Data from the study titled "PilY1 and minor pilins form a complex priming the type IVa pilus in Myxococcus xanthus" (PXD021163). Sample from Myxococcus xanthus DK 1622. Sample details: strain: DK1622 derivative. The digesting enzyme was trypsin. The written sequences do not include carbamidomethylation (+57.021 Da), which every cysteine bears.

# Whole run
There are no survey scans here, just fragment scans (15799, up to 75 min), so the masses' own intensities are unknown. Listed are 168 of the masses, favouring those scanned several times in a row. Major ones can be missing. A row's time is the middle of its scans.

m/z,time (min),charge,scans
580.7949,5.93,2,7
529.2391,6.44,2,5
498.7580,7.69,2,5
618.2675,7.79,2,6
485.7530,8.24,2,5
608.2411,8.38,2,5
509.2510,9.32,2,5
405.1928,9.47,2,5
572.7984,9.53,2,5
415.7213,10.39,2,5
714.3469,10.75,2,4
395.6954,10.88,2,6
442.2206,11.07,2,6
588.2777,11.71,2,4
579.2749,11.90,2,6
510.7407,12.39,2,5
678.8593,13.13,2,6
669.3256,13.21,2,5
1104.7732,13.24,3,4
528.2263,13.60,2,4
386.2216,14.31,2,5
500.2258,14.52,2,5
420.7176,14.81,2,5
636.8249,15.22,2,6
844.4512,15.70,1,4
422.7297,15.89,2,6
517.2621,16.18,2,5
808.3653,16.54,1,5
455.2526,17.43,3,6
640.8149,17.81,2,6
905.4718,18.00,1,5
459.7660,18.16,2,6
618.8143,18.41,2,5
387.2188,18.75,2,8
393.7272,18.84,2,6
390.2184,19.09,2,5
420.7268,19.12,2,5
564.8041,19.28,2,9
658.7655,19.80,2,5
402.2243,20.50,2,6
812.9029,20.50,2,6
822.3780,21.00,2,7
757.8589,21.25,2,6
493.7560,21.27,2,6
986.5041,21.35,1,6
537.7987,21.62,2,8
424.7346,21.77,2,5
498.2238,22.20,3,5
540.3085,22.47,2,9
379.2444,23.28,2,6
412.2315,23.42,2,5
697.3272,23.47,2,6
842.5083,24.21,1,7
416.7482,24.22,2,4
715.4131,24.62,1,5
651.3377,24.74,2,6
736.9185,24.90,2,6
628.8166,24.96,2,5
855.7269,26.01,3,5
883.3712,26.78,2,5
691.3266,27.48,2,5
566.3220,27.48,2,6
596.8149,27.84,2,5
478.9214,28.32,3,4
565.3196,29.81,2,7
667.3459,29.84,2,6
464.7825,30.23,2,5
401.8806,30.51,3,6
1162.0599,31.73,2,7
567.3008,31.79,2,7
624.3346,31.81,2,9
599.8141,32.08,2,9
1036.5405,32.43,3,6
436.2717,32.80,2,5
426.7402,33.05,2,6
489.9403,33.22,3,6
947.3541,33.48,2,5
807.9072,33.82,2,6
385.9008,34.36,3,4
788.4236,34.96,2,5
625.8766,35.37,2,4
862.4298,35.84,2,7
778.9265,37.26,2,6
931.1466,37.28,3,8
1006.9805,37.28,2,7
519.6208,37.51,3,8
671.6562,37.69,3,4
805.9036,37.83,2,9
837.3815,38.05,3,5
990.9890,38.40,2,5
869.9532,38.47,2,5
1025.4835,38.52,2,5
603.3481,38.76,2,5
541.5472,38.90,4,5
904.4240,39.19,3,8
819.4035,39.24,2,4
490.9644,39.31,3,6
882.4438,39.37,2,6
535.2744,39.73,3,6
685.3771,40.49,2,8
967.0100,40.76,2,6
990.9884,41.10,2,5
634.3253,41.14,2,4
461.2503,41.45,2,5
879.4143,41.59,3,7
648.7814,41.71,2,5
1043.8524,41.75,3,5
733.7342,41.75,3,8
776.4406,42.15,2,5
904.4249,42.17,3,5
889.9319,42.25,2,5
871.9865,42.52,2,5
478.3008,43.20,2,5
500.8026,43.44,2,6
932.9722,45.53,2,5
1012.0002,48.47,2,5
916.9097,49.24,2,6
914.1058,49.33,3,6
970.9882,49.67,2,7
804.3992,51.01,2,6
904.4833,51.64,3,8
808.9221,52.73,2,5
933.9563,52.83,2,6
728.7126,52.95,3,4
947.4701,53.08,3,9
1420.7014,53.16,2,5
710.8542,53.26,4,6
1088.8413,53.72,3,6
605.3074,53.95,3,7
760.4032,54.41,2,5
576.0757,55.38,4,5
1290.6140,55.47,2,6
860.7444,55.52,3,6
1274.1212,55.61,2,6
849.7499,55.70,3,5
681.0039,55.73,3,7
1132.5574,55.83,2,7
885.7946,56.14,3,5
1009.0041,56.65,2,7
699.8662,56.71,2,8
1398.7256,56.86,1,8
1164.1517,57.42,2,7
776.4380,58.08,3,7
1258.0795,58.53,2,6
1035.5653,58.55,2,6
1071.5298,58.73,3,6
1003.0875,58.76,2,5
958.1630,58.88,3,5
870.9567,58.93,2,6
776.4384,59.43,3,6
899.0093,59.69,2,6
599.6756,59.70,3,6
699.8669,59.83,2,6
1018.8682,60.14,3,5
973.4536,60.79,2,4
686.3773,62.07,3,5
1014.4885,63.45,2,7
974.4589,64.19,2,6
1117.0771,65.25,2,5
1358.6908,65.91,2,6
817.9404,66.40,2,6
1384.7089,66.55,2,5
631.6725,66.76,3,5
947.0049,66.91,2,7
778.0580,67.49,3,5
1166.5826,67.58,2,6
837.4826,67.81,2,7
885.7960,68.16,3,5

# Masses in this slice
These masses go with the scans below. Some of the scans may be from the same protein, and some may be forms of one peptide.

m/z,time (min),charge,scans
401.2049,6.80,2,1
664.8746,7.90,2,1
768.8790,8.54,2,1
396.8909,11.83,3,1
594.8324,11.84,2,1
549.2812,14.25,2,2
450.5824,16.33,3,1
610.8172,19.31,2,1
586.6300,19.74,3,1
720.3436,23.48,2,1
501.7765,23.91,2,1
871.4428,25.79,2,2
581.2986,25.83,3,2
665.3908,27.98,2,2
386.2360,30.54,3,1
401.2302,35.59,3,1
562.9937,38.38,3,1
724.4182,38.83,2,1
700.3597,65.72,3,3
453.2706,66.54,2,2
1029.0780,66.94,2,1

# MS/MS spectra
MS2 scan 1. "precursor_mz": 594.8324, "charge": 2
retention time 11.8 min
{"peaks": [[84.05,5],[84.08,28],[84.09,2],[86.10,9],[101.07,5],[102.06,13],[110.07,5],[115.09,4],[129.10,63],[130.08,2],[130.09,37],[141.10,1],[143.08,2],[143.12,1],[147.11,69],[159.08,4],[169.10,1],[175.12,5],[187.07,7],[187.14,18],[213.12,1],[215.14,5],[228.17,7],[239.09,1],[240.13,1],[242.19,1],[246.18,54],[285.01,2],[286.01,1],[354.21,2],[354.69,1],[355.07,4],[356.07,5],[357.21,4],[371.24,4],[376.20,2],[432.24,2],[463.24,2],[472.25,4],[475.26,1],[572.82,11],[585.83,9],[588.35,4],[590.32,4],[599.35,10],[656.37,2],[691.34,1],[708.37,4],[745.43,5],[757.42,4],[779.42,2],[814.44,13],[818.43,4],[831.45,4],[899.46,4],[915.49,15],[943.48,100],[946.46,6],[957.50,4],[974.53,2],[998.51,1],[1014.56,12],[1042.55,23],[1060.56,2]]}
Ions assigned:
| m/z | ion |
|---|---|
| 943.48 | b9 |
| 147.11 | y1 |
| 129.10 | y1-18 |
| 246.18 | y2 |
| 130.09 | y1-17 |
| 84.08 | K-17 immonium |
| 1042.55 | b10 |
| 187.14 | a2 |
| 915.49 | a9 |
| 814.44 | b8 |
| 102.06 | E immonium |
| 1014.56 | a10 |
| 599.35 | b5 |
| 585.83 | parent-18^2 |
| 86.10 | L/I immonium |
| 187.07 | internal-EG |
| 228.17 | y2-18 |
| 84.05 | E-18 immonium |
| 215.14 | b2 |
| 590.32 | y6 |
| 757.42 | b7 |
| 371.24 | b3 |
| 818.43 | y8 |
| 472.25 | b9^2 |
| 357.21 | y3-18 |
| 159.08 | internal-GT |
| 957.50 | y9-17 |
| 656.37 | b6 |
| 432.24 | y4 |
| 354.21 | b3-17 |
| 463.24 | b9-18^2 |
| 974.53 | y9 |
ID: TIRVEGTGEVK
Conf.: near certain
Competing matches: none found

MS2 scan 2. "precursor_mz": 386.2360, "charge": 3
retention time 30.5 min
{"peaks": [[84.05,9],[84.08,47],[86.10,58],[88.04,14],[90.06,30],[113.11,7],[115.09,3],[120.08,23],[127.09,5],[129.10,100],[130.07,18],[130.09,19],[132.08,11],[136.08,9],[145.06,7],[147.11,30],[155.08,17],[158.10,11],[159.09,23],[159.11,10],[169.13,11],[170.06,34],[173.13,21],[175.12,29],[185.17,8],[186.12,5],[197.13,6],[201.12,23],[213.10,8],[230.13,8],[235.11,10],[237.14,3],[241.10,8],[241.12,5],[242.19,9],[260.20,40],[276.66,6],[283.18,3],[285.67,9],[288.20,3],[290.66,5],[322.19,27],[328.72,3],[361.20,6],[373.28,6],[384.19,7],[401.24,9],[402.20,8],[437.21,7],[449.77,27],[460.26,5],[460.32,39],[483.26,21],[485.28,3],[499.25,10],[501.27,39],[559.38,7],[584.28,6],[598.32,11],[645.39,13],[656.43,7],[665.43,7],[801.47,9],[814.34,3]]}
Ions assigned:
| m/z | ion |
|---|---|
| 129.10 | y1-18 |
| 86.10 | L/I immonium |
| 84.08 | K-17 immonium |
| 260.20 | y2 |
| 460.32 | y4 |
| 501.27 | b5 |
| 147.11 | y1 |
| 483.26 | b5-18 |
| 130.09 | y1-17 |
| 88.04 | a1 |
| 598.32 | b6 |
| 242.19 | y2-18 |
| 402.20 | b4 |
| 656.43 | y6 |
| 145.06 | a2 |
| 384.19 | b4-18 |
| 559.38 | y5 |
| 373.28 | y3 |
| 290.66 | b6-18^2 |
| 328.72 | y6^2 |
ID: DGTKVPVSILK
Conf.: near certain
Competing matches: none found

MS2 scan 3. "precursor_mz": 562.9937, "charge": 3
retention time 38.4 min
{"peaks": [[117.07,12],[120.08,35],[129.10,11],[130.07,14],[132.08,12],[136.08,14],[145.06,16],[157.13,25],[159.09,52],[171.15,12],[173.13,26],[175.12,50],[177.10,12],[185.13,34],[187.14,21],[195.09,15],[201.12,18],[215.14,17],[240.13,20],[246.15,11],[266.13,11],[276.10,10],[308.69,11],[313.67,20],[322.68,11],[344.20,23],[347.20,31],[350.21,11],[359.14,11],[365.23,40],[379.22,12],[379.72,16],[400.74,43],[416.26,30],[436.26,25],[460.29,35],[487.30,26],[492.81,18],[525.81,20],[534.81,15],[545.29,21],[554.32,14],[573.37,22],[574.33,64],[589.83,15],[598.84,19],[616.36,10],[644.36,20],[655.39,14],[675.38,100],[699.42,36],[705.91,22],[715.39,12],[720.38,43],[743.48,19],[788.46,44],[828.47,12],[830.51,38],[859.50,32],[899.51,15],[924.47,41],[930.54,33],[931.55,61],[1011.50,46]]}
Ions assigned:
| m/z | ion |
|---|---|
| 675.38 | y7 |
| 574.33 | y6 |
| 175.12 | y1 |
| 788.46 | y8 |
| 930.54 | y10 |
| 859.50 | y9 |
| 416.26 | y4 |
| 487.30 | y5 |
| 545.29 | b4 |
| 644.36 | b5 |
| 313.67 | b5-18^2 |
| 899.51 | b8 |
| 379.22 | b6^2 |
| 828.47 | b7 |
| 322.68 | b5^2 |
| 246.15 | y2 |
| 616.36 | a5 |
ID: RMEKVIAALTSAGIAR
Conf.: near certain
Competing matches: none found

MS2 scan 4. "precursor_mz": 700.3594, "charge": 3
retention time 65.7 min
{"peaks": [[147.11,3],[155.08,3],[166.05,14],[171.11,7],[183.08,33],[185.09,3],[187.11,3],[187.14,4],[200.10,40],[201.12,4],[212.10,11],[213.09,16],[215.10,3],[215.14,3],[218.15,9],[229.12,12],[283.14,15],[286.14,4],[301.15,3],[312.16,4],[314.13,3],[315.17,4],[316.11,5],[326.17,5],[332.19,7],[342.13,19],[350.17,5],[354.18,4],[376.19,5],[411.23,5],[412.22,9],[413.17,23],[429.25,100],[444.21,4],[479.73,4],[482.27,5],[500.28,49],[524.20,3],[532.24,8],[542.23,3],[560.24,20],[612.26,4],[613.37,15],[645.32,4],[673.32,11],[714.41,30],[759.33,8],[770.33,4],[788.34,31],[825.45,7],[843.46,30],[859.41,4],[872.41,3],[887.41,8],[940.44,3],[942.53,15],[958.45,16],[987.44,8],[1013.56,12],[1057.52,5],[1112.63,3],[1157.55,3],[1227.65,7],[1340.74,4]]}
Ions assigned:
| m/z | ion |
|---|---|
| 429.25 | y4 |
| 500.28 | y5 |
| 200.10 | b2 |
| 183.08 | b2-17 |
| 714.41 | y7 |
| 843.46 | y8 |
| 413.17 | internal-PDEA |
| 560.24 | internal-PDEAF |
| 342.13 | internal-PDE |
| 213.09 | internal-PD |
| 283.14 | internal-APN |
| 942.53 | y9 |
| 613.37 | y6 |
| 1013.56 | y10 |
| 229.12 | internal-ID |
| 673.32 | internal-PDEAFI |
| 212.10 | internal-PN |
| 218.15 | y2 |
| 412.22 | y4-17 |
| 987.44 | b9 |
| 759.33 | b7 |
| 1227.65 | y12 |
| 332.19 | y3 |
| 825.45 | y8-18 |
| 171.11 | internal-VA |
| 316.11 | internal-DEA |
| 411.23 | y4-18 |
| 376.19 | internal-FID |
| 612.26 | b6 |
| 201.12 | y2-17 |
| 286.14 | internal-DVA |
| 354.18 | internal-APNA |
| 315.17 | y3-17 |
| 1340.74 | y13 |
| 187.14 | internal-TL-28 |
| 185.09 | internal-PD-28 |
| 1157.55 | b11 |
| 872.41 | b8 |
| 215.14 | internal-TL |
| 187.11 | internal-DV-28 |
| 524.20 | b5-17 |
| 147.11 | y1 |
| 1112.63 | y11 |
| 215.10 | internal-DV |
ID: AQPDEAFIDVAVETLAPNAK
Conf.: near certain
Competing matches: none found

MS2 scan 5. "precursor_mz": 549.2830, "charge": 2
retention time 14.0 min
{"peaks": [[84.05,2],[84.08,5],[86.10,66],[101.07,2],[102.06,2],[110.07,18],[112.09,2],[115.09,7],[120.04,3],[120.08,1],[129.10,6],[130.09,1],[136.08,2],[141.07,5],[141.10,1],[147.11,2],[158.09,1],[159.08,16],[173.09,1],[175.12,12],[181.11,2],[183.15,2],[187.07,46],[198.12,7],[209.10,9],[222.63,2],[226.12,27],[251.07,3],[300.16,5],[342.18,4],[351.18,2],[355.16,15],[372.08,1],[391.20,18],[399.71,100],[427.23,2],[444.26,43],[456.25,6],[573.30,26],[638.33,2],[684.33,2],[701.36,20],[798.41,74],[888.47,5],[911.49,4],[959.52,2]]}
Ions assigned:
| m/z | ion |
|---|---|
| 399.71 | y8^2 |
| 798.41 | y8 |
| 86.10 | L/I immonium |
| 187.07 | b2 |
| 701.36 | y7 |
| 391.20 | y8-17^2 |
| 159.08 | a2 |
| 175.12 | y1 |
| 456.25 | y9^2 |
| 300.16 | b3 |
| 911.49 | y9 |
| 342.18 | y7-18^2 |
| 684.33 | y7-17 |
| 84.05 | E-18 immonium |
| 102.06 | E immonium |
| 112.09 | R-17 immonium |
| 351.18 | y7^2 |
| 158.09 | y1-17 |
ID: GELPPGVSEGR
Conf.: very likely
Competing matches: none found

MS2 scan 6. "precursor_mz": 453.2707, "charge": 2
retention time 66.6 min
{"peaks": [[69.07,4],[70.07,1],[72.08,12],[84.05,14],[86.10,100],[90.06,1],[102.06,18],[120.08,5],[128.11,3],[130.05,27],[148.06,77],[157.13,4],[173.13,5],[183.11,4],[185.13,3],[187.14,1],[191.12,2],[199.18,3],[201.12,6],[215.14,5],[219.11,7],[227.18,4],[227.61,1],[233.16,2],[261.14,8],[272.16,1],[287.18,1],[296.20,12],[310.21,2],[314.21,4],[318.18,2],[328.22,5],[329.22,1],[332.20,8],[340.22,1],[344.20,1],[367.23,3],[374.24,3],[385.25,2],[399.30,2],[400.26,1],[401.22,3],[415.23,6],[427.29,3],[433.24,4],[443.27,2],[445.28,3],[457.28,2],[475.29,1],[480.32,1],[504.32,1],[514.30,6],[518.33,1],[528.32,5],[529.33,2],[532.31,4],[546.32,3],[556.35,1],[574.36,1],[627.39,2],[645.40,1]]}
Ions assigned:
| m/z | ion |
|---|---|
| 86.10 | L/I immonium |
| 148.06 | y1 |
| 130.05 | y1-18 |
| 102.06 | E immonium |
| 84.05 | E-18 immonium |
| 296.20 | b3-18 |
| 72.08 | V immonium |
| 332.20 | internal-IFA |
| 219.11 | internal-FA |
| 201.12 | b2 |
| 215.14 | internal-TL |
| 173.13 | a2 |
| 328.22 | internal-TLI |
| 120.08 | F immonium |
| 157.13 | internal-AI-28 |
| 227.18 | internal-LI |
| 314.21 | b3 |
| 183.11 | b2-18 |
| 185.13 | internal-AI |
| 445.28 | internal-LIFA |
| 199.18 | internal-LI-28 |
| 374.24 | internal-LIF |
| 427.29 | b4 |
| 627.39 | b6-18 |
| 310.21 | internal-TLI-18 |
| 191.12 | internal-FA-28 |
| 574.36 | b5 |
| 475.29 | internal-TLIF |
| 556.35 | b5-18 |
| 187.14 | internal-TL-28 |
| 645.40 | b6 |
ID: VTLIFAIE
Conf.: near certain
Competing matches: none found

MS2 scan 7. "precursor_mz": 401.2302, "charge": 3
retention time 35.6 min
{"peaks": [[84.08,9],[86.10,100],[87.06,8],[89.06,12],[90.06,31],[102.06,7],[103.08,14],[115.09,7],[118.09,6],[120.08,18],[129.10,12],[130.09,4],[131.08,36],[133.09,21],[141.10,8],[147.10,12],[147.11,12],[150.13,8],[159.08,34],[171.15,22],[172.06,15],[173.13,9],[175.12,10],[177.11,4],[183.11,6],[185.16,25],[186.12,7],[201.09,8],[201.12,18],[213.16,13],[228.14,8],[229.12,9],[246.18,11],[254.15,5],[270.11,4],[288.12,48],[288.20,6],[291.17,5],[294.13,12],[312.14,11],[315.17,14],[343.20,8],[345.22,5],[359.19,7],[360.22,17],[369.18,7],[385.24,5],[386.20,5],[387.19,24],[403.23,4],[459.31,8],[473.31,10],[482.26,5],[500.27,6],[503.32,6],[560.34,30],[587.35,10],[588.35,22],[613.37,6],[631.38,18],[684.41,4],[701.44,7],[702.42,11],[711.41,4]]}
Ions assigned:
| m/z | ion |
|---|---|
| 86.10 | L/I immonium |
| 288.12 | b3 |
| 131.08 | a2 |
| 159.08 | b2 |
| 560.34 | y5 |
| 185.16 | internal-VL-28 |
| 387.19 | b4 |
| 201.12 | internal-SL |
| 631.38 | y6 |
| 360.22 | y3 |
| 315.17 | internal-SLN |
| 213.16 | internal-VL |
| 147.11 | y1 |
| 129.10 | y1-18 |
| 702.42 | y7 |
| 246.18 | y2 |
| 473.31 | y4 |
| 84.08 | K-17 immonium |
| 229.12 | internal-EV |
| 173.13 | internal-SL-28 |
| 87.06 | N immonium |
| 201.09 | internal-AE |
| 343.20 | y3-17 |
| 228.14 | internal-LN |
| 359.19 | a4 |
| 102.06 | E immonium |
| 369.18 | b4-18 |
| 500.27 | b5 |
| 183.11 | internal-SL-18 |
| 613.37 | y6-18 |
| 482.26 | b5-18 |
| 386.20 | internal-ASLN |
| 130.09 | y1-17 |
| 684.41 | y7-18 |
| 270.11 | b3-18 |
ID: SAEVLAASLNVK
Conf.: near certain
Competing matches: none found

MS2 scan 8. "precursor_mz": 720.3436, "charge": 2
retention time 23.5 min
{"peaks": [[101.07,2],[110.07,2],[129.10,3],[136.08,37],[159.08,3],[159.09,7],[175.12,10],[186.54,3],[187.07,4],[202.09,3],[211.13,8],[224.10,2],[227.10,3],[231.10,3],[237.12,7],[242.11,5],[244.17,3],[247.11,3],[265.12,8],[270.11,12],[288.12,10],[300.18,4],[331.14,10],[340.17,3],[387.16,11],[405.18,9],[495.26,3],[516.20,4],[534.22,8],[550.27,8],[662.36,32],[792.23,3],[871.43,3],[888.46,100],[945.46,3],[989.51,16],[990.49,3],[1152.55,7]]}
Ions assigned:
| m/z | ion |
|---|---|
| 888.46 | y7 |
| 136.08 | Y immonium |
| 662.36 | y5 |
| 989.51 | y8 |
| 270.11 | b3-18 |
| 288.12 | b3 |
| 175.12 | y1 |
| 534.22 | b5-18 |
| 265.12 | internal-TY |
| 237.12 | internal-TY-28 |
| 187.07 | b2 |
| 159.08 | a2 |
| 227.10 | internal-PE |
| 247.11 | internal-TY-18 |
| 871.43 | y7-17 |
| 495.26 | y8^2 |
| 101.07 | Q immonium |
ID: EGTYTPEPYQVR
Conf.: near certain
Competing matches: none found

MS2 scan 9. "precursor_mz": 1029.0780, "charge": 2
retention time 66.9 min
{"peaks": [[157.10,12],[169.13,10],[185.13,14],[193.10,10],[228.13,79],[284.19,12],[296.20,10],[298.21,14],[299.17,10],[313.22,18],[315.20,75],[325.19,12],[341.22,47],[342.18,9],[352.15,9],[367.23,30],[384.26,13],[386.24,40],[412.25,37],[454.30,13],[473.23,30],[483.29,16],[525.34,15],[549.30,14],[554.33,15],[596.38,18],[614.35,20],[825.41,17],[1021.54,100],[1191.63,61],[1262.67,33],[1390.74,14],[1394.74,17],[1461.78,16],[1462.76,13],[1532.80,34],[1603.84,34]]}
Ions assigned:
| m/z | ion |
|---|---|
| 1021.54 | y9 |
| 228.13 | b3 |
| 315.20 | y3 |
| 1191.63 | y11 |
| 341.22 | b4 |
| 386.24 | y4 |
| 1532.80 | y15 |
| 1603.84 | y16 |
| 1262.67 | y12 |
| 367.23 | internal-GLPV |
| 313.22 | a4 |
| 596.38 | b7 |
| 825.41 | y7 |
| 1461.78 | y14 |
| 525.34 | b6 |
| 185.13 | internal-AL |
| 1390.74 | y13 |
| 298.21 | internal-ALL |
| 549.30 | y5 |
| 454.30 | b5 |
| 157.10 | b2 |
ID: GVALLAAAQAGLPVFEYAPAK
Conf.: near certain
Competing matches: none found

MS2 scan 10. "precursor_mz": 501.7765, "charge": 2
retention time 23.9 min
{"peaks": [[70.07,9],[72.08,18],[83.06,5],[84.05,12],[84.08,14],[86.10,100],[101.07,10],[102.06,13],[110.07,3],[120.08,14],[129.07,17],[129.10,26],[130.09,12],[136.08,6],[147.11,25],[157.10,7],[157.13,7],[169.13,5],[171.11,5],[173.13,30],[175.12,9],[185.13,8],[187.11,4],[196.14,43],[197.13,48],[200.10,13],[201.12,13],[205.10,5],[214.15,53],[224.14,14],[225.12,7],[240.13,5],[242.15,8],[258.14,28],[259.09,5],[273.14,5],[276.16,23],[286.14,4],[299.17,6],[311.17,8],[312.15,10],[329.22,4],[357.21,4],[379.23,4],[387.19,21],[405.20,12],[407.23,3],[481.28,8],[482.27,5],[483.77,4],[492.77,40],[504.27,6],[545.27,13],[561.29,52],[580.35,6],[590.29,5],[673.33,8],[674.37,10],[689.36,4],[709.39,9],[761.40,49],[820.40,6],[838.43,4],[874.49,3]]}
Ions assigned:
| m/z | ion |
|---|---|
| 86.10 | L/I immonium |
| 214.15 | a2 |
| 561.29 | y5 |
| 761.40 | y7 |
| 492.77 | parent-18^2 |
| 173.13 | internal-IS-28 |
| 258.14 | y2-18 |
| 129.10 | y1-18 |
| 147.11 | y1 |
| 276.16 | y2 |
| 387.19 | y3-18 |
| 72.08 | V immonium |
| 84.08 | K-17 immonium |
| 224.14 | b2-18 |
| 102.06 | E immonium |
| 201.12 | internal-IS |
| 84.05 | E-18 immonium |
| 405.20 | y3 |
| 130.09 | y1-17 |
| 674.37 | y6 |
| 312.15 | b3-17 |
| 101.07 | a1 |
| 709.39 | b7-18 |
| 242.15 | b2 |
| 481.28 | b5-18 |
| 311.17 | b3-18 |
| 157.10 | internal-GV |
| 225.12 | b2-17 |
| 580.35 | b6-18 |
| 504.27 | y4 |
| 259.09 | internal-EE |
| 171.11 | internal-LG |
| 357.21 | internal-SLGV |
| 286.14 | internal-GVE |
| 838.43 | b8-18 |
| 874.49 | y8 |
ID: QISLGVEEK
Conf.: near certain
Competing matches: none found

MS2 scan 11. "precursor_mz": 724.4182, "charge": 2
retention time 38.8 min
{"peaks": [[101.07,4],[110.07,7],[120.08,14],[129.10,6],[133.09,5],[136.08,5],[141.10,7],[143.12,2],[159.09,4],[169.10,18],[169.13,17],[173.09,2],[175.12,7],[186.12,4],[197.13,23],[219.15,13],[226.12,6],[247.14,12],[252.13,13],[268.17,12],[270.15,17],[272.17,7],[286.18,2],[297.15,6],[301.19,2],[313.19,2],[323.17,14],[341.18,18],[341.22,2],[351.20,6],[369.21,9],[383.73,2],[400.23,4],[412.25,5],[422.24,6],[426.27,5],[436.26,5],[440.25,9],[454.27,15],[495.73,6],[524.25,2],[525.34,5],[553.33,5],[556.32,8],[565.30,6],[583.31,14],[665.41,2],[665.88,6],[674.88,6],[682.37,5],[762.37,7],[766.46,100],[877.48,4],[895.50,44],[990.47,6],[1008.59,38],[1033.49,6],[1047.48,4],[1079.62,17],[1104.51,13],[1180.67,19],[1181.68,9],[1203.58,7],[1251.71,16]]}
Ions assigned:
| m/z | ion |
|---|---|
| 766.46 | y7 |
| 895.50 | y8 |
| 1008.59 | y9 |
| 197.13 | b2 |
| 1180.67 | y11 |
| 341.18 | internal-PATA |
| 169.10 | internal-PA |
| 1079.62 | y10 |
| 270.15 | internal-PAT |
| 169.13 | a2 |
| 1251.71 | y12 |
| 454.27 | internal-PATAL |
| 583.31 | internal-PATALE |
| 252.13 | internal-PAT-18 |
| 268.17 | b3 |
| 440.25 | b5 |
| 369.21 | b4 |
| 556.32 | y5 |
| 272.17 | y2 |
| 175.12 | y1 |
| 141.10 | internal-PA-28 |
| 665.88 | y13-18^2 |
| 351.20 | b4-18 |
| 674.88 | y13^2 |
| 226.12 | internal-QP |
| 422.24 | b5-18 |
| 412.25 | a5 |
| 682.37 | b7 |
| 553.33 | b6 |
| 525.34 | a6 |
| 400.23 | y3 |
| 101.07 | Q immonium |
| 173.09 | internal-AT |
| 286.18 | internal-TAL |
| 383.73 | y7^2 |
| 341.22 | a4 |
ID: VPATALEPLGVQPR
Conf.: near certain
Competing matches: none found
Further peaks fit a co-eluting peptide: FVVGGPMGDSGLTGR (2+), giving b2 247.14, y8 762.37, y10 990.47, y12 1104.51, y13 1203.58

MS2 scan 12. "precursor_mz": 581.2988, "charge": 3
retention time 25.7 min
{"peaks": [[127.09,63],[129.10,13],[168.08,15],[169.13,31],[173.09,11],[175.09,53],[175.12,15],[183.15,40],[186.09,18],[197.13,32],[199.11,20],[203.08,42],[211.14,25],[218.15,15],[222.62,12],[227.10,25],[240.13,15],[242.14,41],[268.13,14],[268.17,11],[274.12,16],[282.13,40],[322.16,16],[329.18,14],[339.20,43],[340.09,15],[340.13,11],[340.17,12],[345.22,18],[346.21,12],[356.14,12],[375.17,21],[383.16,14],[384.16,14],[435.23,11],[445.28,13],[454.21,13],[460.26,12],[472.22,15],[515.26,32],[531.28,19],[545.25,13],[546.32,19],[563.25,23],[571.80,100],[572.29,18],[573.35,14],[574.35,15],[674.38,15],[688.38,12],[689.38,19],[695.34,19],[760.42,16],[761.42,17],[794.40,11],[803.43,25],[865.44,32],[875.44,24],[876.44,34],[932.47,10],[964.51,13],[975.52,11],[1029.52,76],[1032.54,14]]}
Ions assigned:
| m/z | ion |
|---|---|
| 1029.52 | y9 |
| 175.09 | a2 |
| 339.20 | internal-PIQ |
| 203.08 | b2 |
| 515.26 | y9^2 |
| 803.43 | y7 |
| 375.17 | b4 |
| 546.32 | y5 |
| 274.12 | b3 |
| 472.22 | b5 |
| 218.15 | y2 |
| 674.38 | y6 |
| 329.18 | y3-17 |
| 445.28 | y4 |
| 129.10 | y1-18 |
| 454.21 | b5-18 |
| 346.21 | y3 |
| 356.14 | internal-PEE |
| 932.47 | y8 |
ID: AMATPIQPEEQTVQAK
Conf.: near certain
Competing matches: none found

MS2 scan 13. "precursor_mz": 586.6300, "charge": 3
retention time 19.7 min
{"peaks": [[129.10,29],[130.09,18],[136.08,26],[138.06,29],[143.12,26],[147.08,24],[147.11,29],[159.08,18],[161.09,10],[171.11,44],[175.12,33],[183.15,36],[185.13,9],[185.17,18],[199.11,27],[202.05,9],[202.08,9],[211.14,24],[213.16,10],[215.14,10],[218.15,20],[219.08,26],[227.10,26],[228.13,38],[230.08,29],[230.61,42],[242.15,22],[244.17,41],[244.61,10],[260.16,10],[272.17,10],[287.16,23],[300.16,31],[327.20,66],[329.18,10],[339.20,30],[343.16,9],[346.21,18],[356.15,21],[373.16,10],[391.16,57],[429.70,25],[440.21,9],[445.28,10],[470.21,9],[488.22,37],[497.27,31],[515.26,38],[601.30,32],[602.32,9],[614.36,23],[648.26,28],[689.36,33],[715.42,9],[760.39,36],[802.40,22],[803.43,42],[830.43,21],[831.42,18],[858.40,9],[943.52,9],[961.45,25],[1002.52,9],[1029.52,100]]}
Relative to scan 12, this peptide measures about 15.99 Da heavier. Shared peaks include scan 12's y2, y3, y4, y7, y9 and y9^2. Moved by the same mass: scan 12's b2 to 219.08, b4 to 391.16, b5 to 488.22.
Ions assigned:
| m/z | ion |
|---|---|
| 1029.52 | y9 |
| 391.16 | b4 |
| 803.43 | y7 |
| 515.26 | y9^2 |
| 488.22 | b5 |
| 601.30 | b6 |
| 339.20 | internal-PIQ |
| 129.10 | y1-18 |
| 147.11 | y1 |
| 219.08 | b2 |
| 356.15 | internal-PEE |
| 218.15 | y2 |
| 346.21 | y3 |
| 130.09 | y1-17 |
| 329.18 | y3-17 |
| 445.28 | y4 |
| 373.16 | b4-18 |
| 470.21 | b5-18 |
ID: AM(+15.99)ATPIQPEEQTVQAK
Conf.: near certain
Competing matches: none found
Further peaks fit a co-eluting peptide: NDLDTPQTIR (2+), giving y1 175.12, b2 230.08, b3 343.16, y5 614.36, y7 830.43, y8 943.52

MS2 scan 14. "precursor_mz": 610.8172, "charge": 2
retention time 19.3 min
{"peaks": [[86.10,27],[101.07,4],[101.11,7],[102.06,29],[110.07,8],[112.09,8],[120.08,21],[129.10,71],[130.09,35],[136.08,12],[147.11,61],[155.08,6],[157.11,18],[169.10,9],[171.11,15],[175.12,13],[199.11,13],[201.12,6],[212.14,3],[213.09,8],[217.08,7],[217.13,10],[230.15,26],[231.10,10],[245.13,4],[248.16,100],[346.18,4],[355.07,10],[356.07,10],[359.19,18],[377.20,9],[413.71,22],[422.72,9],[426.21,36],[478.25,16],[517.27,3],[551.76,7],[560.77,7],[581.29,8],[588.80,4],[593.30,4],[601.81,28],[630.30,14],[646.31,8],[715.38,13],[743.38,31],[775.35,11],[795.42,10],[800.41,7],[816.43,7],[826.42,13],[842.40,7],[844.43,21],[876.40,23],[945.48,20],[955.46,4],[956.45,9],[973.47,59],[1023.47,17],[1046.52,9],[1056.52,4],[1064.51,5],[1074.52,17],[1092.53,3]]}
Ions assigned: none made
ID: none found

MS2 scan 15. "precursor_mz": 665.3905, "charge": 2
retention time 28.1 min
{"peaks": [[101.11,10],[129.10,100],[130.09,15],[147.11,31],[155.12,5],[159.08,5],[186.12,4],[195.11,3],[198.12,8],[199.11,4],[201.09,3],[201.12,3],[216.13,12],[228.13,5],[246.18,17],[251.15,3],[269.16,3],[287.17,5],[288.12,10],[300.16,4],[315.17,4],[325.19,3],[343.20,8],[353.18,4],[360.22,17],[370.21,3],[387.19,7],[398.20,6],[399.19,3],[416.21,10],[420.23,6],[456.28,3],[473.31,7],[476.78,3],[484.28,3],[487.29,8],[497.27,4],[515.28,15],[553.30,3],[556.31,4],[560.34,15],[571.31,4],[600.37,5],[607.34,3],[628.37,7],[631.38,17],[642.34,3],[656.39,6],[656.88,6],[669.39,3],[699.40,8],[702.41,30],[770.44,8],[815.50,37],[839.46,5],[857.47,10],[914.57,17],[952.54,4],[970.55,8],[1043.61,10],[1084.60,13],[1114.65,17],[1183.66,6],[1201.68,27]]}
Relative to scan 7, this peptide measures about 128.10 Da heavier. Recurring here: that scan's y1, y2, y3, y4, y5, y6 and y7. Shifted by that mass: scan 7's b2 to 287.17 (b3 here), b3 to 416.21 (b4 here), b4 to 515.28 (b5 here), b5 to 628.37 (b6 here).
Ions assigned:
| m/z | ion |
|---|---|
| 129.10 | y1-18 |
| 815.50 | y8 |
| 147.11 | y1 |
| 702.41 | y7 |
| 1201.68 | y12 |
| 1114.65 | y11 |
| 914.57 | y9 |
| 360.22 | y3 |
| 631.38 | y6 |
| 246.18 | y2 |
| 515.28 | b5 |
| 130.09 | y1-17 |
| 560.34 | y5 |
| 1084.60 | b11 |
| 216.13 | b2 |
| 1043.61 | y10 |
| 857.47 | b9 |
| 101.11 | a1 |
| 416.21 | b4 |
| 288.12 | internal-SAE |
| 770.44 | b8 |
| 970.55 | b10 |
| 198.12 | b2-18 |
| 487.29 | a5 |
| 343.20 | y3-17 |
| 699.40 | b7 |
| 473.31 | y4 |
| 387.19 | internal-SAEV |
| 628.37 | b6 |
| 1183.66 | b12 |
| 420.23 | b9-18^2 |
| 656.88 | parent-17^2 |
| 656.39 | parent-18^2 |
| 398.20 | b4-18 |
| 159.08 | internal-SA |
| 600.37 | a6 |
| 839.46 | b9-18 |
| 228.13 | internal-LN |
| 287.17 | b3 |
| 300.16 | internal-AEV |
| 199.11 | b2-17 |
| 497.27 | b5-18 |
| 315.17 | internal-SLN |
| 201.12 | internal-SL |
| 456.28 | y4-17 |
| 201.09 | internal-AE |
| 399.19 | b4-17 |
| 269.16 | b3-18 |
| 476.78 | b10-18^2 |
ID: KSAEVLAASLNVK
Conf.: near certain
Competing matches: none found

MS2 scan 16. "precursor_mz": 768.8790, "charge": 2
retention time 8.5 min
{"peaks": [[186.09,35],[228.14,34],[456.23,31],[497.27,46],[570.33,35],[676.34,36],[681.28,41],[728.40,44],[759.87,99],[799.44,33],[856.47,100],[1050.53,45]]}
Ions assigned:
| m/z | ion |
|---|---|
| 856.47 | y9 |
| 759.87 | parent-18^2 |
| 497.27 | y10^2 |
| 1050.53 | y11 |
| 728.40 | y7 |
| 681.28 | b7 |
| 676.34 | y14^2 |
| 570.33 | y5 |
| 186.09 | b2 |
| 799.44 | y8 |
ID: ANAETGHGAGTPLNAR
Conf.: very likely
Competing matches: none found

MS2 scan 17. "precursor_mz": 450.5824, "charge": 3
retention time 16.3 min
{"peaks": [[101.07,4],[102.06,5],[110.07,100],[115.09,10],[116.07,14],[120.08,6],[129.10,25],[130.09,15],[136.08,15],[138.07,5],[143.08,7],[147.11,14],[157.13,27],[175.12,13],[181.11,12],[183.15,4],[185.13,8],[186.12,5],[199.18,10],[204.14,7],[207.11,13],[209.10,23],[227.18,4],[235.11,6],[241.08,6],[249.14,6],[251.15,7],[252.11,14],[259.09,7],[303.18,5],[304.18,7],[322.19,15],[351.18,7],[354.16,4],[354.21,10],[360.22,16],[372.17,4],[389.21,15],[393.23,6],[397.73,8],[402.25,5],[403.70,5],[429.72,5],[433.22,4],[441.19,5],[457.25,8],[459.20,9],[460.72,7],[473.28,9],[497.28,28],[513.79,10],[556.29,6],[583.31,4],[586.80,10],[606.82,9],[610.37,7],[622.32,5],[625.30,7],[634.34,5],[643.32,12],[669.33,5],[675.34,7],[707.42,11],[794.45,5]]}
Ions assigned:
| m/z | ion |
|---|---|
| 110.07 | H immonium |
| 497.28 | y4 |
| 157.13 | a2 |
| 129.10 | y1-18 |
| 209.10 | internal-HA |
| 360.22 | y3 |
| 136.08 | Y immonium |
| 389.21 | y10^3 |
| 322.19 | b3 |
| 130.09 | y1-17 |
| 147.11 | y1 |
| 252.11 | internal-HN |
| 207.11 | internal-AY-28 |
| 643.32 | b6 |
| 181.11 | internal-HA-28 |
| 707.42 | y6 |
| 354.21 | y6^2 |
| 459.20 | internal-HAYS |
| 397.73 | y7^2 |
| 185.13 | b2 |
| 610.37 | y5 |
| 251.15 | internal-LH |
| 304.18 | b3-18 |
| 351.18 | internal-HNV |
| 625.30 | b6-18 |
| 249.14 | y4^2 |
| 393.23 | b4 |
| 556.29 | b5 |
| 235.11 | internal-AY |
| 794.45 | y7 |
| 583.31 | y10^2 |
ID: ALHAYSPLHNVK
Conf.: near certain
Competing matches: none found

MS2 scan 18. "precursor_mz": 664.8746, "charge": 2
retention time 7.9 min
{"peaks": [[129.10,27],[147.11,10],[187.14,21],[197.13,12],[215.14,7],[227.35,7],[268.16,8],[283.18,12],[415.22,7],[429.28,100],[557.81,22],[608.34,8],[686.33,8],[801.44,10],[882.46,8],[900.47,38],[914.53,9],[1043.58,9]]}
Ions assigned:
| m/z | ion |
|---|---|
| 429.28 | y4 |
| 900.47 | b8 |
| 129.10 | y1-18 |
| 557.81 | y10^2 |
| 187.14 | a2 |
| 197.13 | b2-18 |
| 283.18 | internal-PGK |
| 801.44 | y7 |
| 147.11 | y1 |
| 914.53 | y8 |
| 1043.58 | y9 |
| 882.46 | b8-18 |
| 608.34 | y11^2 |
| 268.16 | b3-18 |
| 215.14 | b2 |
| 415.22 | b4 |
ID: LTAEIEKDPGKK
Conf.: near certain
Competing matches: none found

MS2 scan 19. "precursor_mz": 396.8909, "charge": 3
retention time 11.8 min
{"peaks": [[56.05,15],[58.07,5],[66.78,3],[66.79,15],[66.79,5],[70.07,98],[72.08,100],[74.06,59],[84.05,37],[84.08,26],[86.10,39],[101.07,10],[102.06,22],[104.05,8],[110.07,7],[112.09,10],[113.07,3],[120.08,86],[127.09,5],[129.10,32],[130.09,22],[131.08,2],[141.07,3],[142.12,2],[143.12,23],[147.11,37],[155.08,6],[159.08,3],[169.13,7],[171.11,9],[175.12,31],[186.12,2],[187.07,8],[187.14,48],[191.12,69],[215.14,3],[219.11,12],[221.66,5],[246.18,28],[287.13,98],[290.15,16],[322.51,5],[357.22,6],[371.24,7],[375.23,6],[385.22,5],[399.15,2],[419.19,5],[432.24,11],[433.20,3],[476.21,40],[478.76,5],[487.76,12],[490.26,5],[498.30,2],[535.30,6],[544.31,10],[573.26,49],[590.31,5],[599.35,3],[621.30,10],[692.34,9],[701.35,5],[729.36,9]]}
The same neutral mass as scan 1, in a different charge state and at about the same time. Recurring here: scan 1's b2, b3, b5, y1, y2, y4 and y6.
Ions assigned:
| m/z | ion |
|---|---|
| 72.08 | V immonium |
| 74.06 | y1^2 |
| 187.14 | a2 |
| 86.10 | L/I immonium |
| 147.11 | y1 |
| 84.05 | E-18 immonium |
| 129.10 | y1-18 |
| 246.18 | y2 |
| 84.08 | K-17 immonium |
| 102.06 | E immonium |
| 130.09 | y1-17 |
| 487.76 | y9^2 |
| 432.24 | y4 |
| 544.31 | y10^2 |
| 112.09 | R-17 immonium |
| 371.24 | b3 |
| 535.30 | y10-18^2 |
| 478.76 | y9-18^2 |
| 385.22 | internal-RVE |
| 590.31 | y6 |
| 599.35 | b5 |
| 215.14 | b2 |
| 498.30 | internal-IRVE |
| 186.12 | b3^2 |
ID: TIRVEGTGEVK
Conf.: near certain
Competing matches: none found

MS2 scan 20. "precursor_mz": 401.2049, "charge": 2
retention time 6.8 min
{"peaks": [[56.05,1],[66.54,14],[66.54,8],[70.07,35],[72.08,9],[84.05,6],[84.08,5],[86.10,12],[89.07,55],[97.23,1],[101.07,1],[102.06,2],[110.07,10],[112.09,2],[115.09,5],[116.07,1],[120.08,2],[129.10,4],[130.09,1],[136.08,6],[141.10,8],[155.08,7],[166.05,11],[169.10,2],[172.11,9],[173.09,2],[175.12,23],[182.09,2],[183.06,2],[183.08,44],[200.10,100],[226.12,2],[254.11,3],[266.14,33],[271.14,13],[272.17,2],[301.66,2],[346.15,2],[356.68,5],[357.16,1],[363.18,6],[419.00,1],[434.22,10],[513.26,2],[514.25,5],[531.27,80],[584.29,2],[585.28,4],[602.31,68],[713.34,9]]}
Ions assigned:
| m/z | ion |
|---|---|
| 200.10 | b2 |
| 531.27 | y5 |
| 602.31 | y6 |
| 183.08 | b2-17 |
| 70.07 | P immonium |
| 266.14 | y5^2 |
| 175.12 | y1 |
| 271.14 | b3 |
| 434.22 | y4 |
| 713.34 | y7-17 |
| 172.11 | a2 |
| 141.10 | internal-AP-28 |
| 84.05 | Q-17 immonium |
| 363.18 | y3 |
| 514.25 | y5-17 |
| 585.28 | y6-17 |
| 254.11 | b3-17 |
| 169.10 | internal-AP |
| 226.12 | internal-PAG |
| 182.09 | b2-18 |
| 112.09 | R-17 immonium |
| 301.66 | y6^2 |
| 346.15 | y3-17 |
| 101.07 | Q immonium |
| 357.16 | internal-PAGM |
ID: AQAPAGMR
Conf.: near certain
Competing matches: none found

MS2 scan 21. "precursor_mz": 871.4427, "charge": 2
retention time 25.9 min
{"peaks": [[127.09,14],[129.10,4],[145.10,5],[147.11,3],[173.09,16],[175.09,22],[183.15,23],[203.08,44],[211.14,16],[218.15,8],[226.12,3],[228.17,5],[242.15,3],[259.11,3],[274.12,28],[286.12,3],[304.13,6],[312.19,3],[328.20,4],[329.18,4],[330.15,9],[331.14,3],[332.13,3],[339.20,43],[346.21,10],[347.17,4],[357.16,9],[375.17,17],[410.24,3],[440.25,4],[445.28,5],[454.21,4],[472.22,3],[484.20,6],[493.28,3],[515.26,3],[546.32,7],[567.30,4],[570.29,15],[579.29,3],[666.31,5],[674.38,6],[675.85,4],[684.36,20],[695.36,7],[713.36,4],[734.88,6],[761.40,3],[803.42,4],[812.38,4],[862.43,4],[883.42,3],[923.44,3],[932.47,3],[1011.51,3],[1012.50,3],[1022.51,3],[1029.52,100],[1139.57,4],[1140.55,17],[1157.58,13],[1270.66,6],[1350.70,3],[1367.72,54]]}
Same neutral mass as scan 12, in a different charge state and at about the same time. Shared peaks include that scan's y3, y4, y5, y6, y7, y8, y9 and y9^2.
Ions assigned:
| m/z | ion |
|---|---|
| 1029.52 | y9 |
| 1367.72 | y12 |
| 203.08 | b2 |
| 339.20 | internal-PIQ |
| 274.12 | b3 |
| 183.15 | internal-PI-28 |
| 175.09 | a2 |
| 684.36 | y12^2 |
| 375.17 | b4 |
| 1140.55 | y10-17 |
| 211.14 | internal-PI |
| 173.09 | internal-AT |
| 570.29 | y10-18^2 |
| 1157.58 | y10 |
| 346.21 | y3 |
| 357.16 | b4-18 |
| 218.15 | y2 |
| 546.32 | y5 |
| 695.36 | b7-18 |
| 734.88 | y13^2 |
| 304.13 | internal-MAT |
| 674.38 | y6 |
| 1270.66 | y11 |
| 484.20 | internal-QPEE |
| 145.10 | internal-AT-28 |
| 445.28 | y4 |
| 1139.57 | y10-18 |
| 329.18 | y3-17 |
| 454.21 | b5-18 |
| 803.42 | y7 |
| 675.85 | y12-17^2 |
| 328.20 | y3-18 |
| 129.10 | y1-18 |
| 347.17 | a4 |
| 713.36 | b7 |
| 862.43 | parent-18^2 |
| 567.30 | b6-18 |
| 932.47 | y8 |
| 1012.50 | y9-17 |
| 579.29 | y10^2 |
| 1350.70 | y12-17 |
| 1011.51 | y9-18 |
| 147.11 | y1 |
| 242.15 | internal-IQ |
| 515.26 | y9^2 |
| 472.22 | b5 |
| 226.12 | internal-QP |
| 761.40 | y14-18^2 |
| 286.12 | internal-MAT-18 |
| 312.19 | internal-TPI |
ID: AMATPIQPEEQTVQAK
Conf.: near certain
Competing matches: none found

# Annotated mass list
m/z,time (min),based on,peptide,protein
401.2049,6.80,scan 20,AQAPAGMR,28 kDa outer membrane protein (Q1CWA7)
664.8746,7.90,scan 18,LTAEIEKDPGKK,"Biopolymer transport protein, ExbD/TolR family (Q1DCB9)"
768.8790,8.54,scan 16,ANAETGHGAGTPLNAR,prolyl oligopeptidase (Q1D7P1)
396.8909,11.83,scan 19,TIRVEGTGEVK,28 kDa outer membrane protein (Q1CWA7)
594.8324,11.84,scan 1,TIRVEGTGEVK,28 kDa outer membrane protein (Q1CWA7)
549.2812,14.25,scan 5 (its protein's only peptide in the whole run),GELPPGVSEGR,Polyketide synthase type I (Q1D3S5) (rests on one peptide)
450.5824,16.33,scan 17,ALHAYSPLHNVK,prolyl oligopeptidase (Q1D7P1)
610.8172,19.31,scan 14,unassigned,-
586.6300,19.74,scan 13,AM(+15.99)ATPIQPEEQTVQAK,28 kDa outer membrane protein (Q1CWA7)
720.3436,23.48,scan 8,EGTYTPEPYQVR,Polyglutamate synthase CapA (Q1D2R1)
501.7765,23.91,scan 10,QISLGVEEK,"Biopolymer transport protein, ExbD/TolR family (Q1DCB9)"
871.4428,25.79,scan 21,AMATPIQPEEQTVQAK,28 kDa outer membrane protein (Q1CWA7)
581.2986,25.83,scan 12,AMATPIQPEEQTVQAK,28 kDa outer membrane protein (Q1CWA7)
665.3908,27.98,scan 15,KSAEVLAASLNVK,28 kDa outer membrane protein (Q1CWA7)
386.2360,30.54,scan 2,DGTKVPVSILK,prolyl oligopeptidase (Q1D7P1)
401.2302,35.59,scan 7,SAEVLAASLNVK,28 kDa outer membrane protein (Q1CWA7)
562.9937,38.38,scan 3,RMEKVIAALTSAGIAR,28 kDa outer membrane protein (Q1CWA7)
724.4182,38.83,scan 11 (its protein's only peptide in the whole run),VPATALEPLGVQPR,agmR (rests on one peptide)
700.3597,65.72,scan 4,AQPDEAFIDVAVETLAPNAK,28 kDa outer membrane protein (Q1CWA7)
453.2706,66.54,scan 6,VTLIFAIE,28 kDa outer membrane protein (Q1CWA7)
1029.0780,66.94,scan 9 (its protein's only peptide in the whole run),GVALLAAAQAGLPVFEYAPAK,ruvC (rests on one peptide)

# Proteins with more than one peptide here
- Scans 1, 3, 4, 6, 7, 12, 13, 15, 19, 20 and 21: 8 peptides of 28 kDa outer membrane protein (MXAN_7203, Q1CWA7). These scans cover residues 33-71, 80-95, 182-194 and 225-248 of its 248 residues.
- Scans 2, 16 and 17: 3 peptides of prolyl oligopeptidase (MXAN_3129, Q1D7P1). These scans cover residues 469-479, 632-643 and 688-703 of its 735 residues.
- Scans 10 and 18: 2 peptides of Biopolymer transport protein, ExbD/TolR family (MXAN_1447, Q1DCB9). These scans cover residues 90-101 and 129-137 of its 138 residues.